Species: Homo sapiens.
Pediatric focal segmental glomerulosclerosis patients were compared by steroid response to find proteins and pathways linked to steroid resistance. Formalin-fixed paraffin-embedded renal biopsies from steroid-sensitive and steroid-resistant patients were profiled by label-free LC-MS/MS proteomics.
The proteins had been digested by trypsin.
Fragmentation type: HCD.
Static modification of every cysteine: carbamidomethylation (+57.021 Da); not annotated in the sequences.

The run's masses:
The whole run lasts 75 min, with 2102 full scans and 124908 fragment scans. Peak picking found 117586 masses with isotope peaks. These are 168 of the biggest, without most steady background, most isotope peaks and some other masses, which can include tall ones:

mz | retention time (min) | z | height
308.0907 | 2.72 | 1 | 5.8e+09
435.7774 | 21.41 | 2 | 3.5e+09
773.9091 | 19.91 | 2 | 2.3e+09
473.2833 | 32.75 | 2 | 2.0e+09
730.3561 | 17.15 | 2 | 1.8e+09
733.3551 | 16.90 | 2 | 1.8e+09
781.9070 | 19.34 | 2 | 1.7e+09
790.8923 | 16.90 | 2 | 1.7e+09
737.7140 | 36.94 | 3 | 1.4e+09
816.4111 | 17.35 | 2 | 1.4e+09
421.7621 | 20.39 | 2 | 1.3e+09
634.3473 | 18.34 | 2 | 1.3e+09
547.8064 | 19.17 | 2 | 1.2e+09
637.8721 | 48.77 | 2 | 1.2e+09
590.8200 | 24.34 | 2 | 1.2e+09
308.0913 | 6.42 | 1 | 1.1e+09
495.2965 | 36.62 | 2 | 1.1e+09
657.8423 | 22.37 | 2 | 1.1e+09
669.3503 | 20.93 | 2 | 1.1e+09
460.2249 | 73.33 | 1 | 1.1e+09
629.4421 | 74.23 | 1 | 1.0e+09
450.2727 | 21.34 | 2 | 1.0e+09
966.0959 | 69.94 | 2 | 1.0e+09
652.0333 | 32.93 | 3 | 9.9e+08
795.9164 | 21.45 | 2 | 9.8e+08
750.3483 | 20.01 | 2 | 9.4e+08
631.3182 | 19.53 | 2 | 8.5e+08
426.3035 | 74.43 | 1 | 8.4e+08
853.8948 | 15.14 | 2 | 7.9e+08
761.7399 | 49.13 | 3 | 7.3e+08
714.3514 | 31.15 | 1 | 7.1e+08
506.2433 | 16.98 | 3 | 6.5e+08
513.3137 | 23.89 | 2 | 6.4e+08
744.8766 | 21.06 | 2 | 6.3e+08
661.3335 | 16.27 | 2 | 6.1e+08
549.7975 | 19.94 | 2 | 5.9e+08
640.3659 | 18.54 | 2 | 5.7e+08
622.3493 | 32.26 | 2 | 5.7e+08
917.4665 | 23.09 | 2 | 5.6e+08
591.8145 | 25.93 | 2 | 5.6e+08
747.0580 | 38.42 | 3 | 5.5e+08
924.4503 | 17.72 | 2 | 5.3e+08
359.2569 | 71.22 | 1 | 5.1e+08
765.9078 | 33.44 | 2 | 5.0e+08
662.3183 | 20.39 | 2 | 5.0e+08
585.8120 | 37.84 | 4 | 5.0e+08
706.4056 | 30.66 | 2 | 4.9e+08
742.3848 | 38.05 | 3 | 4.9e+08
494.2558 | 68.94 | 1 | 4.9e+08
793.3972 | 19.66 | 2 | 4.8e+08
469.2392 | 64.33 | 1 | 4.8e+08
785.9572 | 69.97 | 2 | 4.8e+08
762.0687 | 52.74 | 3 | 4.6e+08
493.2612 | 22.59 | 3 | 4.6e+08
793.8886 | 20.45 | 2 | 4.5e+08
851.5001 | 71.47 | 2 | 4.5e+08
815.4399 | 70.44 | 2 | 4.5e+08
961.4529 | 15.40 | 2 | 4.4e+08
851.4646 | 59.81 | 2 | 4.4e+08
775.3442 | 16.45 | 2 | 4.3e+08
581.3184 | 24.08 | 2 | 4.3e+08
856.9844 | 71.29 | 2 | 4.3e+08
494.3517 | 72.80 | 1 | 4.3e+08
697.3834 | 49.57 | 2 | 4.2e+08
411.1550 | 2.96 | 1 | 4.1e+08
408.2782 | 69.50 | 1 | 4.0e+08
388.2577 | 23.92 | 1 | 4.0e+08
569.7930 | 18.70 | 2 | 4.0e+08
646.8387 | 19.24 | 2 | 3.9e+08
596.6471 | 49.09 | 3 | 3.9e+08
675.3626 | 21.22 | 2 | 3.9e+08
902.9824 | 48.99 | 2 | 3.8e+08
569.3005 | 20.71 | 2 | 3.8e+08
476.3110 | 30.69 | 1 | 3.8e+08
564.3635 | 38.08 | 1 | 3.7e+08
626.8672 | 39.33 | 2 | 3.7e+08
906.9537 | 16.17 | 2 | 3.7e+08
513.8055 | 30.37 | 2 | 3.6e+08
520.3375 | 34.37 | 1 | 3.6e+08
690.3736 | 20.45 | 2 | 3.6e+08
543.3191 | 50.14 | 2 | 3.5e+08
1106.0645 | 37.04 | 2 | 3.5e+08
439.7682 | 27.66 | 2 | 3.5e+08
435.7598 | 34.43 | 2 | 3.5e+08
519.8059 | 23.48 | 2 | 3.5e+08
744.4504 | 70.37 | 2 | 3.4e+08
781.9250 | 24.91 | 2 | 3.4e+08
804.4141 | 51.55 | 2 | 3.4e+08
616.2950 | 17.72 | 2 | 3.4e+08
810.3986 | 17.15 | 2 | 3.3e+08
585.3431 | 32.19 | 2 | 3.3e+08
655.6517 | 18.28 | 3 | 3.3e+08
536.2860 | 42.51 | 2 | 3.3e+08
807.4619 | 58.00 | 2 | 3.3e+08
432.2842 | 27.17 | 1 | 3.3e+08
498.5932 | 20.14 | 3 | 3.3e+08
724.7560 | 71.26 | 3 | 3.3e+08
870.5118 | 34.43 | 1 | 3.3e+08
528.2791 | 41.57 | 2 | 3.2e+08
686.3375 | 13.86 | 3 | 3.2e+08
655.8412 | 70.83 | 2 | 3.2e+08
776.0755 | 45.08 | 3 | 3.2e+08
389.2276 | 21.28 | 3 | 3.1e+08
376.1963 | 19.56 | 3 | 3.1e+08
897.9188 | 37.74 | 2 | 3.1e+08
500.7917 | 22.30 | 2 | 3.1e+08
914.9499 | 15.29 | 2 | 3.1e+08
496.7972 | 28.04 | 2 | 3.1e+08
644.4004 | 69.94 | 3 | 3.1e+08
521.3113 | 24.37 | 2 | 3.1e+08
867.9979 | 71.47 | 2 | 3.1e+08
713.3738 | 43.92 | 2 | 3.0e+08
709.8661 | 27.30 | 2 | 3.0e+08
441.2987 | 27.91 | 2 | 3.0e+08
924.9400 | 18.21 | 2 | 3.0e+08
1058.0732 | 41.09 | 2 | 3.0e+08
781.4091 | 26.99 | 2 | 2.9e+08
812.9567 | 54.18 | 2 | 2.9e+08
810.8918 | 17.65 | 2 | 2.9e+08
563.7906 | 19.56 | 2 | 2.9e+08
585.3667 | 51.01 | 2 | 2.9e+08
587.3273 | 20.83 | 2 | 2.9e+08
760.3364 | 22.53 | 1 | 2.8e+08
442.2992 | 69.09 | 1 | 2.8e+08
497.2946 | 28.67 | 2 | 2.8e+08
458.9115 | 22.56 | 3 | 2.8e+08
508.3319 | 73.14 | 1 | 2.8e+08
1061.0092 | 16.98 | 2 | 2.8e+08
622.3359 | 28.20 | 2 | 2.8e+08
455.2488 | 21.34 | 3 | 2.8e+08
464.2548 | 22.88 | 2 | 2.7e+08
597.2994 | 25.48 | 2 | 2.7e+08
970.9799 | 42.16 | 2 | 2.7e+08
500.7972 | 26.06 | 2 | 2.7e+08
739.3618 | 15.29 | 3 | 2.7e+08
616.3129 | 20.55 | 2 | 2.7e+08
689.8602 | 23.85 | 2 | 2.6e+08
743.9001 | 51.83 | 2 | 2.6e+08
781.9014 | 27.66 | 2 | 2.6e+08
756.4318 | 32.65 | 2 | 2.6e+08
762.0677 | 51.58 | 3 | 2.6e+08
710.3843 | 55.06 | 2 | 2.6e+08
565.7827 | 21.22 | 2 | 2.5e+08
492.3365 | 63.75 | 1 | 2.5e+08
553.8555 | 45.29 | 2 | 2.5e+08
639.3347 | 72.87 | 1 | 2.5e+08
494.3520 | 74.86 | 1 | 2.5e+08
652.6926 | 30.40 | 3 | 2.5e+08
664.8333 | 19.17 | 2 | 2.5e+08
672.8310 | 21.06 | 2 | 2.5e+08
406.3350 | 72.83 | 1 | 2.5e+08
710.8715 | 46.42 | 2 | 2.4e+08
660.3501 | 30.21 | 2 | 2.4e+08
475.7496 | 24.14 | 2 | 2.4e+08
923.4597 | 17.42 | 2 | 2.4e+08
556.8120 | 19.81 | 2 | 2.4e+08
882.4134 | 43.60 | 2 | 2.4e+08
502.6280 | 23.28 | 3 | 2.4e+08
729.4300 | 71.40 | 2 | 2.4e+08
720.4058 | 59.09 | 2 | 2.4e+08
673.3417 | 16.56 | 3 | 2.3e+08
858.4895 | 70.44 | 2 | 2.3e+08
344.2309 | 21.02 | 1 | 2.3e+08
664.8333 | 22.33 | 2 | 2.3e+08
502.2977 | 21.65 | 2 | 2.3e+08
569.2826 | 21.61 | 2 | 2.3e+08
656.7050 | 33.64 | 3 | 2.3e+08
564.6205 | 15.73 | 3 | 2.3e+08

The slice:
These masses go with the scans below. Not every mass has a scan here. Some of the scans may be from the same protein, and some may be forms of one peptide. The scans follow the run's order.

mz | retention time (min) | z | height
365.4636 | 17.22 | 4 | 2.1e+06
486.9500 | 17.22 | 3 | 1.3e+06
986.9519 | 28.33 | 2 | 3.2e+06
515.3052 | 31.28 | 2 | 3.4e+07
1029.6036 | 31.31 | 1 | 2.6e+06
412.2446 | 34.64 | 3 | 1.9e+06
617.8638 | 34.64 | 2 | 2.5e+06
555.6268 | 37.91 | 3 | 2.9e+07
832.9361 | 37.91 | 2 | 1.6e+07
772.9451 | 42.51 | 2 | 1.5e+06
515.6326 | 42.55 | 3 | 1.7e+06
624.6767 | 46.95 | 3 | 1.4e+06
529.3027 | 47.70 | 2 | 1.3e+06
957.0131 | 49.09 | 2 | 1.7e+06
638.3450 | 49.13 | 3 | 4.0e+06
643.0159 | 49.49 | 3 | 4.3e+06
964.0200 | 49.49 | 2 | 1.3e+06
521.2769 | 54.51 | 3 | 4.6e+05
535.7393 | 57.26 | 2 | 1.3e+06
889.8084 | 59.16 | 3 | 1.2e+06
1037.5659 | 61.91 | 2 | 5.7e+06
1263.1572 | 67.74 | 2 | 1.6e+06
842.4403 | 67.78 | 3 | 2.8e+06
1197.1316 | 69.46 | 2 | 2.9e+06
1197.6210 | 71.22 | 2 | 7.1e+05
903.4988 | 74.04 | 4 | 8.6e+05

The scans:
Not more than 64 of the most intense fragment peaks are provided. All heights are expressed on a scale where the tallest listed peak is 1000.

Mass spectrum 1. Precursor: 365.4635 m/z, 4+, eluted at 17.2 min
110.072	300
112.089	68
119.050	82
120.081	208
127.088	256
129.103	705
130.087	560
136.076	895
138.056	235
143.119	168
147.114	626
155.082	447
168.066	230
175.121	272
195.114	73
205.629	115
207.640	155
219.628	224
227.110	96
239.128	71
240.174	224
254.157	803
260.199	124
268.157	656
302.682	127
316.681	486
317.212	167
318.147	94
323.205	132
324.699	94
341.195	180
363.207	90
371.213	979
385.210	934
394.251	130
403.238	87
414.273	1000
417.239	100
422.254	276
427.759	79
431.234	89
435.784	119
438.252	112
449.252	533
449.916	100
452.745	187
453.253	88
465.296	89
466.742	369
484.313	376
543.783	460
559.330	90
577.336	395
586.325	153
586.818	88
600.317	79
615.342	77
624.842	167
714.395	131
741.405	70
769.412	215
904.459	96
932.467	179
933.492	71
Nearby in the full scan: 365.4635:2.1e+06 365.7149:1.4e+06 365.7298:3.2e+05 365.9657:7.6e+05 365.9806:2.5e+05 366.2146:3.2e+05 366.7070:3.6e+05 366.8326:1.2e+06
Assigned peaks: 147.11 is y1 +K | 260.20 is y2 +I | 414.27 is y4 +PG | 207.64 is y4++ | 577.34 is y5 +Y | 714.40 is y6 +H | 624.84 is y11++ | 449.25 is y12+++ +P | 324.70 is b6++ | 600.32 is b11++ | 438.25 is b12+++ +I | 129.10 is y1-H2O | 130.09 is y1-NH3 | 318.15 is int. YPG | 341.20 is int. PSR | 110.07 is H immonium | 112.09 is R-NH3 immonium | 136.08 is Y immonium
Candidates, best first:
  LPSRPPPHYPGIK (confidence 0.99)
Source protein: Dysferlin (DYSF, O75923)

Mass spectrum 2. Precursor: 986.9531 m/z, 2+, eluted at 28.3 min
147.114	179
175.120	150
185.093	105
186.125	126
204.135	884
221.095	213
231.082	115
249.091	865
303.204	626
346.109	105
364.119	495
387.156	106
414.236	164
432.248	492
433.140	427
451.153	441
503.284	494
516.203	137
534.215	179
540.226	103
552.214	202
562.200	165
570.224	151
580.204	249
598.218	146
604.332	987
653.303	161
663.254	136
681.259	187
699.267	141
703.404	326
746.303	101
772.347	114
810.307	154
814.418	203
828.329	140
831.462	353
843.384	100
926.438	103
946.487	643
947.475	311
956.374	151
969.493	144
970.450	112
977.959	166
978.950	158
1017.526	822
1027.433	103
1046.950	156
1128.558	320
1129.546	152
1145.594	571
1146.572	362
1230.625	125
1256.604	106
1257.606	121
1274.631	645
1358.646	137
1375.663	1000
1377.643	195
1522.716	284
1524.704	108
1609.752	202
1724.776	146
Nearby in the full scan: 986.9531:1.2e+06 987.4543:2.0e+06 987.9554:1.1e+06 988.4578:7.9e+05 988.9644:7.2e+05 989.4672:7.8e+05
Assigned peaks: 147.11 is y1 +K | 204.14 is y2 +G | 303.20 is y3 +V | 432.25 is y4 +E | 503.28 is y5 +A | 604.33 is y6 +T | 703.40 is y7 +V | 831.46 is y8 +Q | 946.49 is y9 +D | 1017.53 is y10 +A | 1145.59 is y11 +Q | 1274.63 is y12 +E | 1375.66 is y13 +T | 1609.75 is y15 +SF | 249.09 is b2 +M(ox)T | 364.12 is b3 +D | 451.15 is b4 +S | 598.22 is b5 +F | 699.27 is b6 +T | 956.37 is b8 +EQ | 186.13 is y2-H2O | 414.24 is y4-H2O | 1128.56 is y11-NH3 | 1256.60 is y12-H2O | 1257.61 is y12-NH3 | 1358.65 is y13-NH3 | 185.09 is b2-CH4SO | 231.08 is b2-H2O | 346.11 is b3-H2O | 433.14 is b4-H2O | 580.20 is b5-H2O | 681.26 is b6-H2O | 810.31 is b7-H2O | 221.10 is a2 | 570.22 is a5
Candidates, best first:
  M(ox)TDSFTEQADQVTAEVGK (confidence 0.99)
Source protein: Dihydropteridine reductase (QDPR, P09417)

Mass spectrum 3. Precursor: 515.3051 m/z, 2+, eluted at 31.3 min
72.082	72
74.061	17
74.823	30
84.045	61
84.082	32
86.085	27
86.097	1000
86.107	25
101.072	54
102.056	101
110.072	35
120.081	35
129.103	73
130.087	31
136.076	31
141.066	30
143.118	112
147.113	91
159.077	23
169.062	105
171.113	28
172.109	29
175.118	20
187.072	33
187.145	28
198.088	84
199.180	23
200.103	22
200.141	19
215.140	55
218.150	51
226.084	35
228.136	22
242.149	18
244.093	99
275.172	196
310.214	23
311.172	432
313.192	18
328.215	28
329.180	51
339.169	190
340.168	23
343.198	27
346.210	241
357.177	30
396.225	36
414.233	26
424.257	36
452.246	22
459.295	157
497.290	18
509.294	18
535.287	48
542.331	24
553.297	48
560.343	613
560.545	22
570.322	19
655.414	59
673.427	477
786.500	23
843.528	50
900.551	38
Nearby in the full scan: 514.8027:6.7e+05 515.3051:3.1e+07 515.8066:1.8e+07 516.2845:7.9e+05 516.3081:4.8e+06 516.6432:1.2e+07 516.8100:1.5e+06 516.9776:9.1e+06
Assigned peaks: 147.11 is y1 +K | 218.15 is y2 +A | 275.17 is y3 +G | 346.21 is y4 +A | 459.30 is y5 +L | 560.34 is y6 +T | 673.43 is y7 +L | 786.50 is y8 +L | 843.53 is y9 +G | 900.55 is y10 +G | 187.07 is b2 +EG | 244.09 is b3 +G | 357.18 is b4 +L | 129.10 is y1-H2O | 130.09 is y1-NH3 | 200.14 is y2-H2O | 329.18 is y4-NH3 | 542.33 is y6-H2O | 655.41 is y7-H2O | 328.22 is y7-H2O++ | 169.06 is b2-H2O | 226.08 is b3-H2O | 339.17 is b4-H2O | 452.25 is b5-H2O | 553.30 is b6-H2O | 102.06 is a1 | 159.08 is a2 | 143.12 is int. GL-CO | 171.11 is int. GL | 187.15 is int. LT-CO | 200.10 is int. AGA | 215.14 is int. LT | 228.14 is int. GGL | 242.15 is int. LAG | 343.20 is int. TLAG | 74.06 is T immonium | 84.05 is E-H2O immonium | 84.08 is K-NH3 immonium | 86.10 is L/I immonium
Candidates, best first:
  EGGLLTLAGAK (confidence 0.99)
Source protein: Dihydropteridine reductase (QDPR, P09417)

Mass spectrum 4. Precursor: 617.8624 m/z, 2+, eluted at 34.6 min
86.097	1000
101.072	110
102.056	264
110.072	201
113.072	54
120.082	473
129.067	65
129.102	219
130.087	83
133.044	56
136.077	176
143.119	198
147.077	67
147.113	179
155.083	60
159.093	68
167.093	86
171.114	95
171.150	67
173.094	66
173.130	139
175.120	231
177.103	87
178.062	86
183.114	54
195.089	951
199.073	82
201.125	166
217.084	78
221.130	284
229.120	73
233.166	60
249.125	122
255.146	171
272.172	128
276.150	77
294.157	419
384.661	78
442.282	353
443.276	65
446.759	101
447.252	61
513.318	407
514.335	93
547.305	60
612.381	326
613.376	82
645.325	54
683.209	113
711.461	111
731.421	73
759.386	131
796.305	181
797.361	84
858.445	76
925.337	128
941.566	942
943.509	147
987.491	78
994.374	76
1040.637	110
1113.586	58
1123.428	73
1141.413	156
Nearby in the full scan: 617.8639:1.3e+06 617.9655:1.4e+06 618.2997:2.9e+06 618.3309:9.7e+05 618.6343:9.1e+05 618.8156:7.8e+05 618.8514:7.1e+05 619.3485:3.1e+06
Assigned peaks: 175.12 is y1 +R | 547.31 is y4 +CVL | 731.42 is y6 +AL | 941.57 is y8 +PL | 1040.64 is y9 +V | 195.09 is b2 +GH | 294.16 is b3 +V | 276.15 is b3-H2O | 167.09 is a2 | 86.10 is L/I immonium | 110.07 is H immonium | 133.04 is C(cam) immonium
Candidates, best first:
  GHVPLALCVLR (confidence 0.99)
Source protein: Acyl-CoA synthetase short-chain family member 3, mitochondrial (ACSS3, Q9H6R3)

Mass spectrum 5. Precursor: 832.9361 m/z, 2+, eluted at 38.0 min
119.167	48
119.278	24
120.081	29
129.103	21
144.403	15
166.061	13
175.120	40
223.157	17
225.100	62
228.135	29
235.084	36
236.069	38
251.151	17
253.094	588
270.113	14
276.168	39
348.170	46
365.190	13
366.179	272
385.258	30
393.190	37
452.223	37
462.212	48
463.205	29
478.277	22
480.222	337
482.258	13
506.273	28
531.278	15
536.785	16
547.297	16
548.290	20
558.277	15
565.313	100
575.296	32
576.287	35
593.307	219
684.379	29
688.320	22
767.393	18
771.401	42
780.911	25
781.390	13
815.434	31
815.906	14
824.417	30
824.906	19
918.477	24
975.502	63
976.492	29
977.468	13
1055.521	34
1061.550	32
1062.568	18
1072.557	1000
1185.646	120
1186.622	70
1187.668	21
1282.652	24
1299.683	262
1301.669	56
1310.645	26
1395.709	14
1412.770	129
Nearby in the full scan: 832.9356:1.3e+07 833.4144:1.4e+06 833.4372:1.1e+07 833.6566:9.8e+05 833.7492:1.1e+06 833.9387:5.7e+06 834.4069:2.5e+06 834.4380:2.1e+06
Assigned peaks: 175.12 is y1 +R | 385.26 is y3 +PL | 684.38 is y6 +GQN | 918.48 is y8 +FS | 975.50 is y9 +G | 1072.56 is y10 +P | 536.79 is y10++ | 1185.65 is y11 +L | 1299.68 is y12 +N | 1412.77 is y13 +I | 253.09 is b2 +DH | 366.18 is b3 +I | 480.22 is b4 +N | 593.31 is b5 +L | 1055.52 is y10-NH3 | 1282.65 is y12-NH3 | 235.08 is b2-H2O | 348.17 is b3-H2O | 462.21 is b4-H2O | 575.30 is b5-H2O | 576.29 is b5-NH3 | 365.19 is b7-H2O++ | 225.10 is a2 | 565.31 is a5 | 824.42 is precursor-NH3++ | 223.16 is int. HI-CO | 228.14 is int. IN | 251.15 is int. HI | 478.28 is int. HINL | 120.08 is F immonium
Candidates, best first:
  DHINLPGFSGQNPLR (confidence 0.99)
Source protein: Purine nucleoside phosphorylase (PNP, P00491)

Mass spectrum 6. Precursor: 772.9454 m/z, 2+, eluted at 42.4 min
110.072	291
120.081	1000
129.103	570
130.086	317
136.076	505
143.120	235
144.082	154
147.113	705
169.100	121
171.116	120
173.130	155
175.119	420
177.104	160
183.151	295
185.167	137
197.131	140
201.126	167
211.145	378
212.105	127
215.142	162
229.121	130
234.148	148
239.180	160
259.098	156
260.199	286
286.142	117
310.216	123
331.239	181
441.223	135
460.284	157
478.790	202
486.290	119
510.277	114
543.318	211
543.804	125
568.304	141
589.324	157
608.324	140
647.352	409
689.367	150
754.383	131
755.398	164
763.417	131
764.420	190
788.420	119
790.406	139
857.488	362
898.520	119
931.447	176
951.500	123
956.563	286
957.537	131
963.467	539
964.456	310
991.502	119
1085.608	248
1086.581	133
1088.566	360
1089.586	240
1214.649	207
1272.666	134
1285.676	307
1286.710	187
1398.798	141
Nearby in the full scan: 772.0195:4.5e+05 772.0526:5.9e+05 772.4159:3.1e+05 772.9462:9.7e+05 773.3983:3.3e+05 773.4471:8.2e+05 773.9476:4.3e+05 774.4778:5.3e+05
Assigned peaks: 147.11 is y1 +K | 260.20 is y2 +L | 331.24 is y3 +A | 460.28 is y4 +E | 589.32 is y5 +E | 898.52 is y8 +PLV | 647.35 is b5 | 857.49 is b7 +PL | 956.56 is b8 +V | 478.79 is b8++ | 1085.61 is b9 +E | 1214.65 is b10 +E | 1285.68 is b11 +A | 1398.80 is b12 +L | 129.10 is y1-H2O | 130.09 is y1-NH3 | 1272.67 is y11-NH3 | 764.42 is precursor-NH3++ | 310.22 is int. VPL | 568.30 is int. PLVEE | 136.08 is Y immonium
Candidates, best first:
  RVEYVPLVEEALK (confidence 0.99)
Source protein: Acyl-CoA synthetase short-chain family member 3, mitochondrial (ACSS3, Q9H6R3)

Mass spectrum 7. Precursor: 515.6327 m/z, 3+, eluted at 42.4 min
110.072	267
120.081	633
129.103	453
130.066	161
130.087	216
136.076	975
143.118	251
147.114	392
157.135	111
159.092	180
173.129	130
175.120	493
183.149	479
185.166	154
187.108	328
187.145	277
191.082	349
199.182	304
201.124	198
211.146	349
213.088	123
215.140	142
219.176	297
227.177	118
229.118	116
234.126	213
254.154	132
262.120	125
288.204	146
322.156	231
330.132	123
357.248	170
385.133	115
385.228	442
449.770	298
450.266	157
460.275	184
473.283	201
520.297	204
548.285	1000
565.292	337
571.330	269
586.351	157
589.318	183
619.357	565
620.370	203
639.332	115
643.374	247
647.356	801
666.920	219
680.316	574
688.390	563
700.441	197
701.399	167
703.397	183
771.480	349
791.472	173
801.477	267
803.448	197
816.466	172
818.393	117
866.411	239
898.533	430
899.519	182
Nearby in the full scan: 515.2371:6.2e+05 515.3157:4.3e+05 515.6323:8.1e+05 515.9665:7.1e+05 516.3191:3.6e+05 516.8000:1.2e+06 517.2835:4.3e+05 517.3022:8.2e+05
The same neutral mass as scan 6, at another charge and at about the same time. The peaks in common include scan 6's b5, y1, y4, y5 and y8.
Assigned peaks: 147.11 is y1 +K | 460.28 is y4 +EAL | 589.32 is y5 +E | 688.39 is y6 +V | 801.48 is y7 +L | 898.53 is y8 +P | 449.77 is y8++ | 385.23 is b3 +RVE | 548.29 is b4 +Y | 647.36 is b5 +V | 129.10 is y1-H2O | 130.09 is y1-NH3 | 120.08 is b2-NH3++ | 619.36 is a5 | 330.13 is int. EEA | 136.08 is Y immonium
Candidates, best first:
  RVEYVPLVEEALK (confidence 0.99)
Source protein: Acyl-CoA synthetase short-chain family member 3, mitochondrial (ACSS3, Q9H6R3)

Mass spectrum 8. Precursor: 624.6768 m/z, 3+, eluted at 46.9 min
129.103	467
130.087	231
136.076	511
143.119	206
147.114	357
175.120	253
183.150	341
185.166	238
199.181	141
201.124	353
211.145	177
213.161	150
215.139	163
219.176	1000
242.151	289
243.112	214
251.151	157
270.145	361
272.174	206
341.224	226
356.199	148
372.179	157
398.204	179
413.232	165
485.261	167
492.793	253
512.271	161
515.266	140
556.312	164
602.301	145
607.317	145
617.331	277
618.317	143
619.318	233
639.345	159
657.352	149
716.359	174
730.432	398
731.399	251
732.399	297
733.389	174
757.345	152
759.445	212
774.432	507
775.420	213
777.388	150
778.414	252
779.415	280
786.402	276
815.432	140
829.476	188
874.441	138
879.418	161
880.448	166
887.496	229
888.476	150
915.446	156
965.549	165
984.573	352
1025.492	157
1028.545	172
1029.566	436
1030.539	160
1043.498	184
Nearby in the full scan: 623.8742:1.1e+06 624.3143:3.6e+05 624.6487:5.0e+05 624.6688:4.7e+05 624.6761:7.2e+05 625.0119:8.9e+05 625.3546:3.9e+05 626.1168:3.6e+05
Assigned peaks: none
Candidates, best first: no peptide assigned

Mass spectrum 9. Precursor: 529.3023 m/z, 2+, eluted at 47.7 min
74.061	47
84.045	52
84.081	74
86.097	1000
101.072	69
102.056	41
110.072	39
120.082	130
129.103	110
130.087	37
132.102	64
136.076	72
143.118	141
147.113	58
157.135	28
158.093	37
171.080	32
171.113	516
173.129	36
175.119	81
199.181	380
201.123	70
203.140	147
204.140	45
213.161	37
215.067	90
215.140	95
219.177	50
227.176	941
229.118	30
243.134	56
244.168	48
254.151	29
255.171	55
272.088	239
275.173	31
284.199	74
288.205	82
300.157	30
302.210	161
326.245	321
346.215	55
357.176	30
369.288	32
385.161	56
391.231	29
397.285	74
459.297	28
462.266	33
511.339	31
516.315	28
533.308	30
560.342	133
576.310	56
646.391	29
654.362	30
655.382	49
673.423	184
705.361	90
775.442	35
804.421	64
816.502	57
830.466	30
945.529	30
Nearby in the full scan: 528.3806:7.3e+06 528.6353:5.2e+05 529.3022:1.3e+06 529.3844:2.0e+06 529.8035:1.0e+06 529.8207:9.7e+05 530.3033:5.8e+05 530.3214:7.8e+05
Compared with scan 3, the neutral mass is about 27.99 Da heavier. Shared peaks include scan 3's y1, y3, y4, y5, y6 and y7. Shifted by that mass: scan 3's b2 to 215.07, b3 to 272.09.
Assigned peaks: 147.11 is y1 +K | 275.17 is y3 +GA | 346.22 is y4 +A | 459.30 is y5 +L | 560.34 is y6 +T | 673.42 is y7 +L | 215.07 is b2 +(fo)-EG | 272.09 is b3 +G | 129.10 is y1-H2O | 130.09 is y1-NH3 | 201.12 is y2-NH3 | 284.20 is int. GLL | 74.06 is T immonium | 84.05 is E-H2O immonium | 84.08 is K-NH3 immonium | 86.10 is L/I immonium | 102.06 is E immonium
Candidates, best first:
  (fo)-EGGLLTLAGAK (confidence 0.90)
Source protein: Dihydropteridine reductase (QDPR, P09417)

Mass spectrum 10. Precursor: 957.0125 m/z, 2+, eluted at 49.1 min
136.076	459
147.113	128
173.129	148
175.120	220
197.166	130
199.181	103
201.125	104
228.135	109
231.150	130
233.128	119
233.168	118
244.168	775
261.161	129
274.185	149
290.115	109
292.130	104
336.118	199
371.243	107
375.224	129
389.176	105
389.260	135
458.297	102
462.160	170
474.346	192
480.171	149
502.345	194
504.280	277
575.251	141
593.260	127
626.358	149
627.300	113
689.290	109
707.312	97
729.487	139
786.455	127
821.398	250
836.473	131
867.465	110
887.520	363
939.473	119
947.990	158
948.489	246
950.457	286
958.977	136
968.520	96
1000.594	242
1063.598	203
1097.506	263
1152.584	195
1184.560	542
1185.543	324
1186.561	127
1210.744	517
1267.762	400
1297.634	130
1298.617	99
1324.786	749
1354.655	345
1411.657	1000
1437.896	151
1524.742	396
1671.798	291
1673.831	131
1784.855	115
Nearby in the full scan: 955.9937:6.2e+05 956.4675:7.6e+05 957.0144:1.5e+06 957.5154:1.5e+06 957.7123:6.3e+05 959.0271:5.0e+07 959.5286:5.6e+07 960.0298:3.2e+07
Assigned peaks: 175.12 is y1 +R | 504.28 is y4 +ESL | 821.40 is y7 +TTD | 950.46 is y8 +E | 1097.51 is y9 +F | 1184.56 is y10 +S | 1297.63 is y11 +L | 1354.66 is y12 +G | 1411.66 is y13 +G | 1524.74 is y14 +I | 1671.80 is y15 +F | 389.26 is b3 +KLF | 502.35 is b4 +I | 371.24 is b3-H2O | 474.35 is a4 | 947.99 is precursor-H2O++ | 948.49 is precursor-NH3++ | 228.14 is int. IGG
Candidates, best first:
  KLFIGGLSFETTDESLR (confidence 0.99)
Source protein: Heterogeneous nuclear ribonucleoprotein A1 (HNRNPA1, P09651) (or a close relative)

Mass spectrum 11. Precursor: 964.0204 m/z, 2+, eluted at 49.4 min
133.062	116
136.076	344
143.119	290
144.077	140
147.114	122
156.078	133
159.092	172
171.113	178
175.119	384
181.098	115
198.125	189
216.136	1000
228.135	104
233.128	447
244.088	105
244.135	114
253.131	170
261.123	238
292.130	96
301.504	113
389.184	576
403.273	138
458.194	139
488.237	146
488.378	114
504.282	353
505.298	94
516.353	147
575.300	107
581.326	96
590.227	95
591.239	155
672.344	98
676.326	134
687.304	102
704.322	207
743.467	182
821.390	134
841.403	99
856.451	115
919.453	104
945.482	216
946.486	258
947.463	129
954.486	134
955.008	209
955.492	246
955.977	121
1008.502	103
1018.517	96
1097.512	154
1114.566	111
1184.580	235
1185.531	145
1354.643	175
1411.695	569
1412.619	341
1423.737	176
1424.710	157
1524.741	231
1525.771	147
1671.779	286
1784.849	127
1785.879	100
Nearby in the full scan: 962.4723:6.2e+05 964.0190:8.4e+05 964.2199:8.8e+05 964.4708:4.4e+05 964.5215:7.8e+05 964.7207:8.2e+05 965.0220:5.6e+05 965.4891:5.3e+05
Relative to scan 10, this peptide measures about 14.02 Da heavier. Recurring here: that scan's y1, y4, y7, y9, y12 and y14. Moved by the same mass: scan 10's b3 to 403.27, b4 to 516.35.
Assigned peaks: 175.12 is y1 +R | 504.28 is y4 +ESL | 821.39 is y7 +TTD | 1097.51 is y9 +FE | 1354.64 is y12 +GLS | 1411.70 is y13 +G | 1524.74 is y14 +I | 403.27 is b3 +K(me)LF | 516.35 is b4 +I | 743.47 is b7 +GGL | 1423.74 is b13 | 955.01 is precursor-H2O++ | 955.49 is precursor-NH3++ | 228.14 is int. IGG
Candidates, best first:
  K(me)LFIGGLSFETTDESLR (confidence 0.90)
Source protein: Heterogeneous nuclear ribonucleoprotein A1 (HNRNPA1, P09651) (or a close relative)

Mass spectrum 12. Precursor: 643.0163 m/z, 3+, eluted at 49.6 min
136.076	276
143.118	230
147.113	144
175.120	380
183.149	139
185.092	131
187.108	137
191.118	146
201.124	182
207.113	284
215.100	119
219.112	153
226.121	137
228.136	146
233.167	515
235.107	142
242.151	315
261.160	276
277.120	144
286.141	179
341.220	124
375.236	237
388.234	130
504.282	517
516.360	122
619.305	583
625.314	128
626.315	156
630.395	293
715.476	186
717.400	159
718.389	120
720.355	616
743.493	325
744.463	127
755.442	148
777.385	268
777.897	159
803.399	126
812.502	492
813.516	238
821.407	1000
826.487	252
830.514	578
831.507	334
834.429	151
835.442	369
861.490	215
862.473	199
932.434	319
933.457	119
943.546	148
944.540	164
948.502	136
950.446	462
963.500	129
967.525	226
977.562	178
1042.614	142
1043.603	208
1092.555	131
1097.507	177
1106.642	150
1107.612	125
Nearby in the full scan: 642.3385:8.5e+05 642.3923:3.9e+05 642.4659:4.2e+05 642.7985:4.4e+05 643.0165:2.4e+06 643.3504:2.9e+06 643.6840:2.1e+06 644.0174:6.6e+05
Same neutral mass as scan 11, in a different charge state and at about the same time. Shared peaks include scan 11's b4, y1, y4, y7 and y9.
Assigned peaks: 175.12 is y1 +R | 375.24 is y3 +SL | 504.28 is y4 +E | 619.31 is y5 +D | 720.36 is y6 +T | 821.41 is y7 +T | 950.45 is y8 +E | 1097.51 is y9 +F | 516.36 is b4 | 630.40 is b6 +GG | 743.49 is b7 +L | 830.51 is b8 +S | 977.56 is b9 +F | 1106.64 is b10 +E | 803.40 is y7-H2O | 932.43 is y8-H2O | 812.50 is b8-H2O | 201.12 is int. LS | 207.11 is int. SF-CO | 228.14 is int. IGG | 233.17 is int. LF-CO | 235.11 is int. SF | 261.16 is int. LF | 277.12 is int. FE | 341.22 is int. IGGL
Candidates, best first:
  K(me)LFIGGLSFETTDESLR (confidence 0.90)
Source protein: Heterogeneous nuclear ribonucleoprotein A1 (HNRNPA1, P09651) (or a close relative)

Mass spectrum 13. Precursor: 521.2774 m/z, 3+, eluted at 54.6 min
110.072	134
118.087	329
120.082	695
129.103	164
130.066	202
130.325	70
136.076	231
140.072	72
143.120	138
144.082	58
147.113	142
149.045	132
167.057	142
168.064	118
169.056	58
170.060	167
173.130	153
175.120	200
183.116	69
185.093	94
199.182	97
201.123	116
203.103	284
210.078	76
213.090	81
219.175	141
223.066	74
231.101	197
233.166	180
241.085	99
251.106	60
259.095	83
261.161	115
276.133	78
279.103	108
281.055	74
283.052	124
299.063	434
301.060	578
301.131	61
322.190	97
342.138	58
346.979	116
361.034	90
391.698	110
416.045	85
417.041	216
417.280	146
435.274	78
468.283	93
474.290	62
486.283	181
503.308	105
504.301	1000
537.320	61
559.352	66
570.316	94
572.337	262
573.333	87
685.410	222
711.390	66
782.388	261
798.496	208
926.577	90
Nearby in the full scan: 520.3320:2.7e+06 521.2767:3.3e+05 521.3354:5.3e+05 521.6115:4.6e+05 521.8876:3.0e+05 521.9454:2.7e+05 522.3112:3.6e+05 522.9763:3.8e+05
Assigned peaks: 175.12 is y1 +R | 322.19 is y2 +F | 435.27 is y3 +I | 572.34 is y4 +H | 685.41 is y5 +L | 798.50 is y6 +L | 926.58 is y7 +Q | 537.32 is y8++ +F | 231.10 is b2 +TE | 213.09 is b2-H2O | 342.14 is b3-H2O | 203.10 is a2 | 110.07 is H immonium | 120.08 is F immonium
Candidates, best first:
  TEEEFQLLHIFR (confidence 0.99)
Source protein: NLR family member X1 (NLRX1, Q86UT6)

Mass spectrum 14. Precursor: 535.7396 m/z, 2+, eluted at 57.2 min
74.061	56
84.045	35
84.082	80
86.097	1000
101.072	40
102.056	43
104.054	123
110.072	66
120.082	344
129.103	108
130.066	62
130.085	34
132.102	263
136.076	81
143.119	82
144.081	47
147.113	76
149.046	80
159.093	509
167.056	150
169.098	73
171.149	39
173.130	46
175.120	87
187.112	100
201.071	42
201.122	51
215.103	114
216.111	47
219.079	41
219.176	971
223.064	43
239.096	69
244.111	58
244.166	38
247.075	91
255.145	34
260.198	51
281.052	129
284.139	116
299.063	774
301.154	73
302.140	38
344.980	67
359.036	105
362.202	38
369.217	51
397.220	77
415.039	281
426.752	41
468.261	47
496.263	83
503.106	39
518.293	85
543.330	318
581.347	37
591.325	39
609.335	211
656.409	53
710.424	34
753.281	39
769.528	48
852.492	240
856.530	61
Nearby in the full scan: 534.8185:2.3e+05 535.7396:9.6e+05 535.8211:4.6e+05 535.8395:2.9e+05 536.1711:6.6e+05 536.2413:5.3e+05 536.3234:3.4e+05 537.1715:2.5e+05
Assigned peaks: 132.10 is y1 +L | 247.08 is b2 +MD | 753.28 is b7 | 219.08 is a2 | 74.06 is T immonium | 86.10 is L/I immonium | 104.05 is M immonium | 120.08 is F immonium | 159.09 is W immonium
Candidates, best first:
  MDFTSNGWL (confidence 0.90)
Source protein: 4-hydroxy-2-oxoglutarate aldolase, mitochondrial (HOGA1, Q86XE5)

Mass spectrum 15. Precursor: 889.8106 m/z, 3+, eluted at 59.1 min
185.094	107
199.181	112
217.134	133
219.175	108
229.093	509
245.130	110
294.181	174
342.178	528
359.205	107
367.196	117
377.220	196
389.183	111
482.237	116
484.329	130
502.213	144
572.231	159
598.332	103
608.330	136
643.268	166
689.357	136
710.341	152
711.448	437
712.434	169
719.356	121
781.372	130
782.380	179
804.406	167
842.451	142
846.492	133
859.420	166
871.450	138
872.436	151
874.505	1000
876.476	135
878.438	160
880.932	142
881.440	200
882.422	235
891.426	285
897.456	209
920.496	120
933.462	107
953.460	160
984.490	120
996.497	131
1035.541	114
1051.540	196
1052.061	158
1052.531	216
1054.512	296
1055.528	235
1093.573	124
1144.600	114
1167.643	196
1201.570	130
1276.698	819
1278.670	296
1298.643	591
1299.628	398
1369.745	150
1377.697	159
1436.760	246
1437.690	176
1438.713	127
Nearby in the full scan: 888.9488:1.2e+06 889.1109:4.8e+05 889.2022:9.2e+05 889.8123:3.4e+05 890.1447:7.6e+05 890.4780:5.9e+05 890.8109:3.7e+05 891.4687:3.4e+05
Assigned peaks: 367.20 is y3 +YGK | 710.34 is y6 +EVD | 781.37 is y7 +A | 882.42 is y8 +T | 953.46 is y9 +A | 1054.51 is y10 +T | 1201.57 is y11 +F | 1298.64 is y12 +P | 897.46 is y17++ | 1035.54 is y19++ +IY | 711.45 is b7 | 874.51 is b8 +Y | 1093.57 is b21++ | 1055.53 is y20-NH3++ | 294.18 is int. PPV
Candidates, best first:
  K(me)VDIAGIYPPVTTPFTATAEVDYGK (confidence 0.65)
  KVD(me)IAGIYPPVTTPFTATAEVDYGK (confidence 0.20)
These differ only in where the modification sits.
Source protein: 4-hydroxy-2-oxoglutarate aldolase, mitochondrial (HOGA1, Q86XE5)

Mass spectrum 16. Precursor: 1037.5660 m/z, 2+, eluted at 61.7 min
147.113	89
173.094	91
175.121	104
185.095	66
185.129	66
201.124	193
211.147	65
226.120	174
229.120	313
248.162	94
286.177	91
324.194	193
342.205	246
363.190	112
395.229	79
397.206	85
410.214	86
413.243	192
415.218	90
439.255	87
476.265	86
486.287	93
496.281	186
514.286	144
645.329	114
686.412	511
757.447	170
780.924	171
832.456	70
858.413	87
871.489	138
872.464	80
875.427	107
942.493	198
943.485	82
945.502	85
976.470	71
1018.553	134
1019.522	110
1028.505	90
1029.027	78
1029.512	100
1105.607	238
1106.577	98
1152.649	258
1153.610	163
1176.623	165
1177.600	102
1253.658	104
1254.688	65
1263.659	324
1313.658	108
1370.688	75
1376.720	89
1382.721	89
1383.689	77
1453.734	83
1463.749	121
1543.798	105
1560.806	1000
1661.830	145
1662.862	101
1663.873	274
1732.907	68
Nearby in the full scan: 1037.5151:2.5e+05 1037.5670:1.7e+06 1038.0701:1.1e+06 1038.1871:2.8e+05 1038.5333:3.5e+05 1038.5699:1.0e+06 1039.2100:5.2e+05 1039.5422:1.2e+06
Assigned peaks: 147.11 is y1 +K | 248.16 is y2 +T | 363.19 is y3 +D | 476.27 is y4 +L | 686.41 is y6 +PL | 757.45 is y7 +A | 871.49 is y8 +N | 1018.55 is y9 +F | 1105.61 is y10 +S | 1176.62 is y11 +A | 1263.66 is y12 +S | 1376.72 is y13 +L | 1463.75 is y14 +S | 1560.81 is y15 +P | 780.92 is y15++ | 1732.91 is y17 +AT | 229.12 is b2 +EV | 342.21 is b3 +L | 413.24 is b4 +A | 514.29 is b5 +T | 1543.80 is y15-NH3 | 324.19 is b3-H2O | 395.23 is b4-H2O | 496.28 is b5-H2O | 1370.69 is b14-H2O | 201.12 is a2 | 1029.03 is precursor-NH3++ | 173.09 is int. AT | 185.13 is int. LA | 286.18 is int. LAT | 439.26 is int. PLLD
Candidates, best first:
  EVLATPSLSASFNAPLLDTK (confidence 0.99)
Source protein: Dysferlin (DYSF, O75923)

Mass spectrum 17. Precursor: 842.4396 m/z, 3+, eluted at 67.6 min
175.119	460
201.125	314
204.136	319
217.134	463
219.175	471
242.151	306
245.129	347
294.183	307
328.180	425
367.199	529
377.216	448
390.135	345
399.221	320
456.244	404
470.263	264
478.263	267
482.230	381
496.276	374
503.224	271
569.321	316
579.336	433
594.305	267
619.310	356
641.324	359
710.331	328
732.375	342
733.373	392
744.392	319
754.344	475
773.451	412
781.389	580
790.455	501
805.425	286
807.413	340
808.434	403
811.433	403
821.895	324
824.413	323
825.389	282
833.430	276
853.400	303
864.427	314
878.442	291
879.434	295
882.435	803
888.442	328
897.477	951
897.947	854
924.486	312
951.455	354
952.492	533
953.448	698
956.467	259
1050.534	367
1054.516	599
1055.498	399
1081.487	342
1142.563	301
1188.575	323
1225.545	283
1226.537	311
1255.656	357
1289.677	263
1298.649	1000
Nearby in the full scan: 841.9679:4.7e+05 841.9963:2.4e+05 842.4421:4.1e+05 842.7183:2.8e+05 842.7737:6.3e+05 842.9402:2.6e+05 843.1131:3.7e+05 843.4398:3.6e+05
Assigned peaks: 204.14 is y2 +GK | 367.20 is y3 +Y | 482.23 is y4 +D | 710.33 is y6 +EV | 882.44 is y8 +TA | 953.45 is y9 +A | 1054.52 is y10 +T | 1298.65 is y12 +PF | 733.37 is y21+++ | 328.18 is b3 +VDI | 399.22 is b4 +A | 456.24 is b5 +G | 569.32 is b6 +I | 888.44 is y17-H2O++ | 811.43 is b8-H2O | 242.15 is int. IAG | 294.18 is int. PPV | 496.28 is int. PPVTT
Candidates, best first:
  VDIAGIYPPVTTPFTATAEVDYGK (confidence 0.99)
Source protein: 4-hydroxy-2-oxoglutarate aldolase, mitochondrial (HOGA1, Q86XE5)

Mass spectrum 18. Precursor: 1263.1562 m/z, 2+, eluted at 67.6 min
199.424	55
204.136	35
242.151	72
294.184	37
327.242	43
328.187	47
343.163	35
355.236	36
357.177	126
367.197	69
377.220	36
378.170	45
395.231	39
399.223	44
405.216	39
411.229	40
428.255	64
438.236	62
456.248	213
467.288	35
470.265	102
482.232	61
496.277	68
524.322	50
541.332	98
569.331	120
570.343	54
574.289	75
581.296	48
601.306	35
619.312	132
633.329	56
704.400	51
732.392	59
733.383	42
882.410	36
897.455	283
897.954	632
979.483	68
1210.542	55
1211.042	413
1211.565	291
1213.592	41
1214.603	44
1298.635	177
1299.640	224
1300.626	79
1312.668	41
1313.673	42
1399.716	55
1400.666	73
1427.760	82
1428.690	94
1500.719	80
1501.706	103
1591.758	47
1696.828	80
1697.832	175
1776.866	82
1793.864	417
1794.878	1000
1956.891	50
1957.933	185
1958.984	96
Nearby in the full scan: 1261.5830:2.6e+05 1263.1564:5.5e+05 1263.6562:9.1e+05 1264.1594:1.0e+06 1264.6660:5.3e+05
The same neutral mass as scan 17, at another charge and at about the same time. Shared peaks include scan 17's b3, b4, b5, b6, y2, y3, y4 and y12.
Assigned peaks: 204.14 is y2 +GK | 367.20 is y3 +Y | 482.23 is y4 +D | 581.30 is y5 +V | 882.41 is y8 +TAE | 1298.64 is y12 | 1500.72 is y14 +TT | 1696.83 is y16 +PV | 1793.86 is y17 +P | 897.46 is y17++ | 1213.59 is y23++ | 328.19 is b3 +VDI | 399.22 is b4 +A | 456.25 is b5 +G | 569.33 is b6 +I | 732.39 is b7 +Y | 1776.87 is y17-NH3 | 438.24 is b5-H2O | 541.33 is a6 | 704.40 is a7 | 242.15 is int. IAG | 294.18 is int. PPV | 355.24 is int. IAGI | 357.18 is int. DIAG | 395.23 is int. PPVT | 405.22 is int. AGIY | 496.28 is int. PPVTT | 1299.64 is y12 13C
Candidates, best first:
  VDIAGIYPPVTTPFTATAEVDYGK (confidence 0.99)
Source protein: 4-hydroxy-2-oxoglutarate aldolase, mitochondrial (HOGA1, Q86XE5)

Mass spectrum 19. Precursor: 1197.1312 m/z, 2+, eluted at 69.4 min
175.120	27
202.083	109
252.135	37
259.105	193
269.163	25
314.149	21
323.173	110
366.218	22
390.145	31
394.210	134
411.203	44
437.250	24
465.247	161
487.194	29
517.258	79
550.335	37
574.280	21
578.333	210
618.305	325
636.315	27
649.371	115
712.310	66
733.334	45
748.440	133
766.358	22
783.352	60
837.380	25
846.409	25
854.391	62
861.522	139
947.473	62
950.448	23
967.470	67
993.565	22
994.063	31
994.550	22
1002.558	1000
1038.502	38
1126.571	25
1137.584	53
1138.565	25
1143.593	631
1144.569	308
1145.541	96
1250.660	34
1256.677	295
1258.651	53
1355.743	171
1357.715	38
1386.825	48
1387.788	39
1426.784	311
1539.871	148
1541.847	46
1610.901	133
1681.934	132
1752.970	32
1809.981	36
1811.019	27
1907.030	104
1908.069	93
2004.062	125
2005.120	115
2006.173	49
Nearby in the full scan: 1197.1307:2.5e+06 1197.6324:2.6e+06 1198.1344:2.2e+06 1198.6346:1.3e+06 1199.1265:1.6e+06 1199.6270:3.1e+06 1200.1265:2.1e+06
Assigned peaks: 175.12 is y1 +R | 517.26 is y4 +PMN | 618.31 is y5 +T | 733.33 is y6 +D | 846.41 is y7 +L | 947.47 is y8 +T | 1143.59 is y10 +PV | 1256.68 is y11 +L | 1355.74 is y12 +V | 1426.78 is y13 +A | 1539.87 is y14 +I | 1610.90 is y15 +A | 1681.93 is y16 +A | 1752.97 is y17 +A | 1809.98 is y18 +G | 1907.03 is y19 +P | 2004.06 is y20 +P | 1002.56 is y20++ | 202.08 is b2 +NS | 259.11 is b3 +G | 390.15 is b4 +M | 487.19 is b5 +P | 712.31 is b8 +PGA | 783.35 is b9 +A | 854.39 is b10 +A | 967.47 is b11 +I | 1038.50 is b12 +A | 1137.58 is b13 +V | 1250.66 is b14 +L | 1126.57 is y10-NH3 | 993.57 is y20-H2O++ | 950.45 is b11-NH3 | 252.14 is int. PPG | 323.17 is int. PPGA | 394.21 is int. PPGAA | 465.25 is int. PPGAAA | 994.06 is y20-H2O++ 13C
Candidates, best first:
  NSGMPPGAAAIAVLPVTLDTPMNR (confidence 0.99)
Source protein: Dihydropteridine reductase (QDPR, P09417)

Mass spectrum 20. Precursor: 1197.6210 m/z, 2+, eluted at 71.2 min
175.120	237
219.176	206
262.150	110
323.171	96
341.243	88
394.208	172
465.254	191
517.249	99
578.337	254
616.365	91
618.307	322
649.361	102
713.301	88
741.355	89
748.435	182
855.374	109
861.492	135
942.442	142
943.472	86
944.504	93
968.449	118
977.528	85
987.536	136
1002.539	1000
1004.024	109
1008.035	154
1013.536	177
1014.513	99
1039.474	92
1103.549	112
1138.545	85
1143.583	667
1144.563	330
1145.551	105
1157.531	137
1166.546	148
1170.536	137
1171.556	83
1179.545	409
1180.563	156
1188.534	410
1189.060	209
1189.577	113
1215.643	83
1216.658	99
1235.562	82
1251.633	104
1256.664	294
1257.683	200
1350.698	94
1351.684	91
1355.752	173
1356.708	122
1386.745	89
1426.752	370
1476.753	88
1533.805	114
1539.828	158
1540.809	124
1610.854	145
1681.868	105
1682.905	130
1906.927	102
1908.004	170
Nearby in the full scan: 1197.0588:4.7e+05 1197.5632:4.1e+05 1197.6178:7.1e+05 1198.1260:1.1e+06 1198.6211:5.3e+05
Relative to scan 19, this peptide measures about 0.98 Da heavier. The peaks in common include scan 19's y1, y4, y5, y10, y11, y12 and y20++. Moved by the same mass: scan 19's b8 to 713.30, b10 to 855.37, b11 to 968.45, b12 to 1039.47, b13 to 1138.55.
Assigned peaks: 175.12 is y1 +R | 517.25 is y4 +PMN | 618.31 is y5 +T | 1143.58 is y10 | 1256.66 is y11 +L | 1355.75 is y12 +V | 1426.75 is y13 +A | 1539.83 is y14 +I | 1002.54 is y20++ | 713.30 is b8 | 855.37 is b10 +AA | 968.45 is b11 +I | 1039.47 is b12 +A | 1138.55 is b13 +V | 1251.63 is b14 +L | 323.17 is int. PPGA | 394.21 is int. PPGAA
Candidates, best first:
  N(deam)SGMPPGAAAIAVLPVTLDTPMNR (confidence 0.85)
Source protein: Dihydropteridine reductase (QDPR, P09417)

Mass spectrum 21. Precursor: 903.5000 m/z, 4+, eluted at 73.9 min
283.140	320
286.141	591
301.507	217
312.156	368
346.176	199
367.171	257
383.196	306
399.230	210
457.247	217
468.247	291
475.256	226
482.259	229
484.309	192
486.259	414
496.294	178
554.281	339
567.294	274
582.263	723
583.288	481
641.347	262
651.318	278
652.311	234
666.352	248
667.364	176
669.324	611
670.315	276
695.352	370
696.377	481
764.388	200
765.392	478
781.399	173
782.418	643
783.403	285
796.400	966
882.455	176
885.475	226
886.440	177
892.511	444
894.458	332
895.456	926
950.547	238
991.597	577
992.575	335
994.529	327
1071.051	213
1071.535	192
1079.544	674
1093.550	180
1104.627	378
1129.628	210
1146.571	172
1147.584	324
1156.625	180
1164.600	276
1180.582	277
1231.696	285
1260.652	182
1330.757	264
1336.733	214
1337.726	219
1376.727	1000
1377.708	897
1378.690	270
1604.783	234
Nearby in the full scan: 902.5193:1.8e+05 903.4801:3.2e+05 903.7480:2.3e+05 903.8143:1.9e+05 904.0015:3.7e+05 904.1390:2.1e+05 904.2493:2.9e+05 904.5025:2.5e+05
Assigned peaks: 367.17 is y3 +HPN | 582.26 is y5 +SQ | 695.35 is y6 +L | 796.40 is y7 +T | 895.46 is y8 +V | 994.53 is y9 +V | 1180.58 is y11 +DA | 1376.73 is y13 +PV | 1079.54 is y21++ | 286.14 is b3 +VAD | 399.23 is b4 +L | 486.26 is b5 +S | 892.51 is b9 | 991.60 is b10 +V | 1071.05 is y21-NH3++ | 468.25 is b5-H2O | 1336.73 is b13-H2O | 283.14 is int. PAN | 312.16 is int. PVD | 383.20 is int. PVDA | 482.26 is int. PVDAV | 1337.73 is b13-H2O 13C
Candidates, best first:
  VADLSPIPVVLYSVPANTGLDLPVDAVVTLSQHPN (confidence 0.90)
Source protein: 4-hydroxy-2-oxoglutarate aldolase, mitochondrial (HOGA1, Q86XE5)

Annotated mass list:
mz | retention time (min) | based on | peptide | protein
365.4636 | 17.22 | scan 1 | LPSRPPPHYPGIK | DYSF
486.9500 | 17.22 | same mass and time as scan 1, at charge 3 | LPSRPPPHYPGIK | DYSF
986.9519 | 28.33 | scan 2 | M(ox)TDSFTEQADQVTAEVGK | QDPR
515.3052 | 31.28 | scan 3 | EGGLLTLAGAK | QDPR
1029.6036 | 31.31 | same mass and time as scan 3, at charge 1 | EGGLLTLAGAK | QDPR
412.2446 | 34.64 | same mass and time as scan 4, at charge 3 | GHVPLALCVLR | ACSS3
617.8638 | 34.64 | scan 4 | GHVPLALCVLR | ACSS3
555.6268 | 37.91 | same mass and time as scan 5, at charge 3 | DHINLPGFSGQNPLR | PNP
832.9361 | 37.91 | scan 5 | DHINLPGFSGQNPLR | PNP
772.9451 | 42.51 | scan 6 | RVEYVPLVEEALK | ACSS3
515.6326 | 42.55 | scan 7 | RVEYVPLVEEALK | ACSS3
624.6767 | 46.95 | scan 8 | unknown | -
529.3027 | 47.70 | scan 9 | (fo)-EGGLLTLAGAK | QDPR
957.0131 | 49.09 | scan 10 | KLFIGGLSFETTDESLR | HNRNPA1 (or a close relative)
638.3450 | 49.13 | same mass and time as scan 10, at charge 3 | KLFIGGLSFETTDESLR | HNRNPA1 (or a close relative)
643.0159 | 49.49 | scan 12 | K(me)LFIGGLSFETTDESLR | HNRNPA1 (or a close relative)
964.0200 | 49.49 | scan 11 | K(me)LFIGGLSFETTDESLR | HNRNPA1 (or a close relative)
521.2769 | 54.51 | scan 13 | TEEEFQLLHIFR | NLRX1
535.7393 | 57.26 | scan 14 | MDFTSNGWL | HOGA1
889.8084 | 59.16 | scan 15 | K(me)VDIAGIYPPVTTPFTATAEVDYGK (site uncertain) | HOGA1
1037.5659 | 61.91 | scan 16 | EVLATPSLSASFNAPLLDTK | DYSF
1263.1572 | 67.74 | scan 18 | VDIAGIYPPVTTPFTATAEVDYGK | HOGA1
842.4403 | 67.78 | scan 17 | VDIAGIYPPVTTPFTATAEVDYGK | HOGA1
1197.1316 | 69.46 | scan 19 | NSGMPPGAAAIAVLPVTLDTPMNR | QDPR
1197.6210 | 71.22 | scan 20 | N(deam)SGMPPGAAAIAVLPVTLDTPMNR | QDPR
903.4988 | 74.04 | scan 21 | VADLSPIPVVLYSVPANTGLDLPVDAVVTLSQHPN | HOGA1

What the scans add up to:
- Scans 1 and 16: 2 peptides of Dysferlin (DYSF, O75923). These scans cover residues 90-109 and 189-201 of its 2080 residues.
- Scans 2, 3, 9, 19 and 20: 3 peptides of Dihydropteridine reductase (QDPR, P09417). These scans cover residues 56-73, 128-138 and 168-191 of its 244 residues.
- Scans 4, 6 and 7: 2 peptides of Acyl-CoA synthetase short-chain family member 3, mitochondrial (ACSS3, Q9H6R3). These scans cover residues 231-243 and 595-605 of its 686 residues.
- Scans 14, 15, 17, 18 and 21: 4 peptides of 4-hydroxy-2-oxoglutarate aldolase, mitochondrial (HOGA1, Q86XE5). These scans cover residues 32-56, 157-191 and 319-327 of its 327 residues.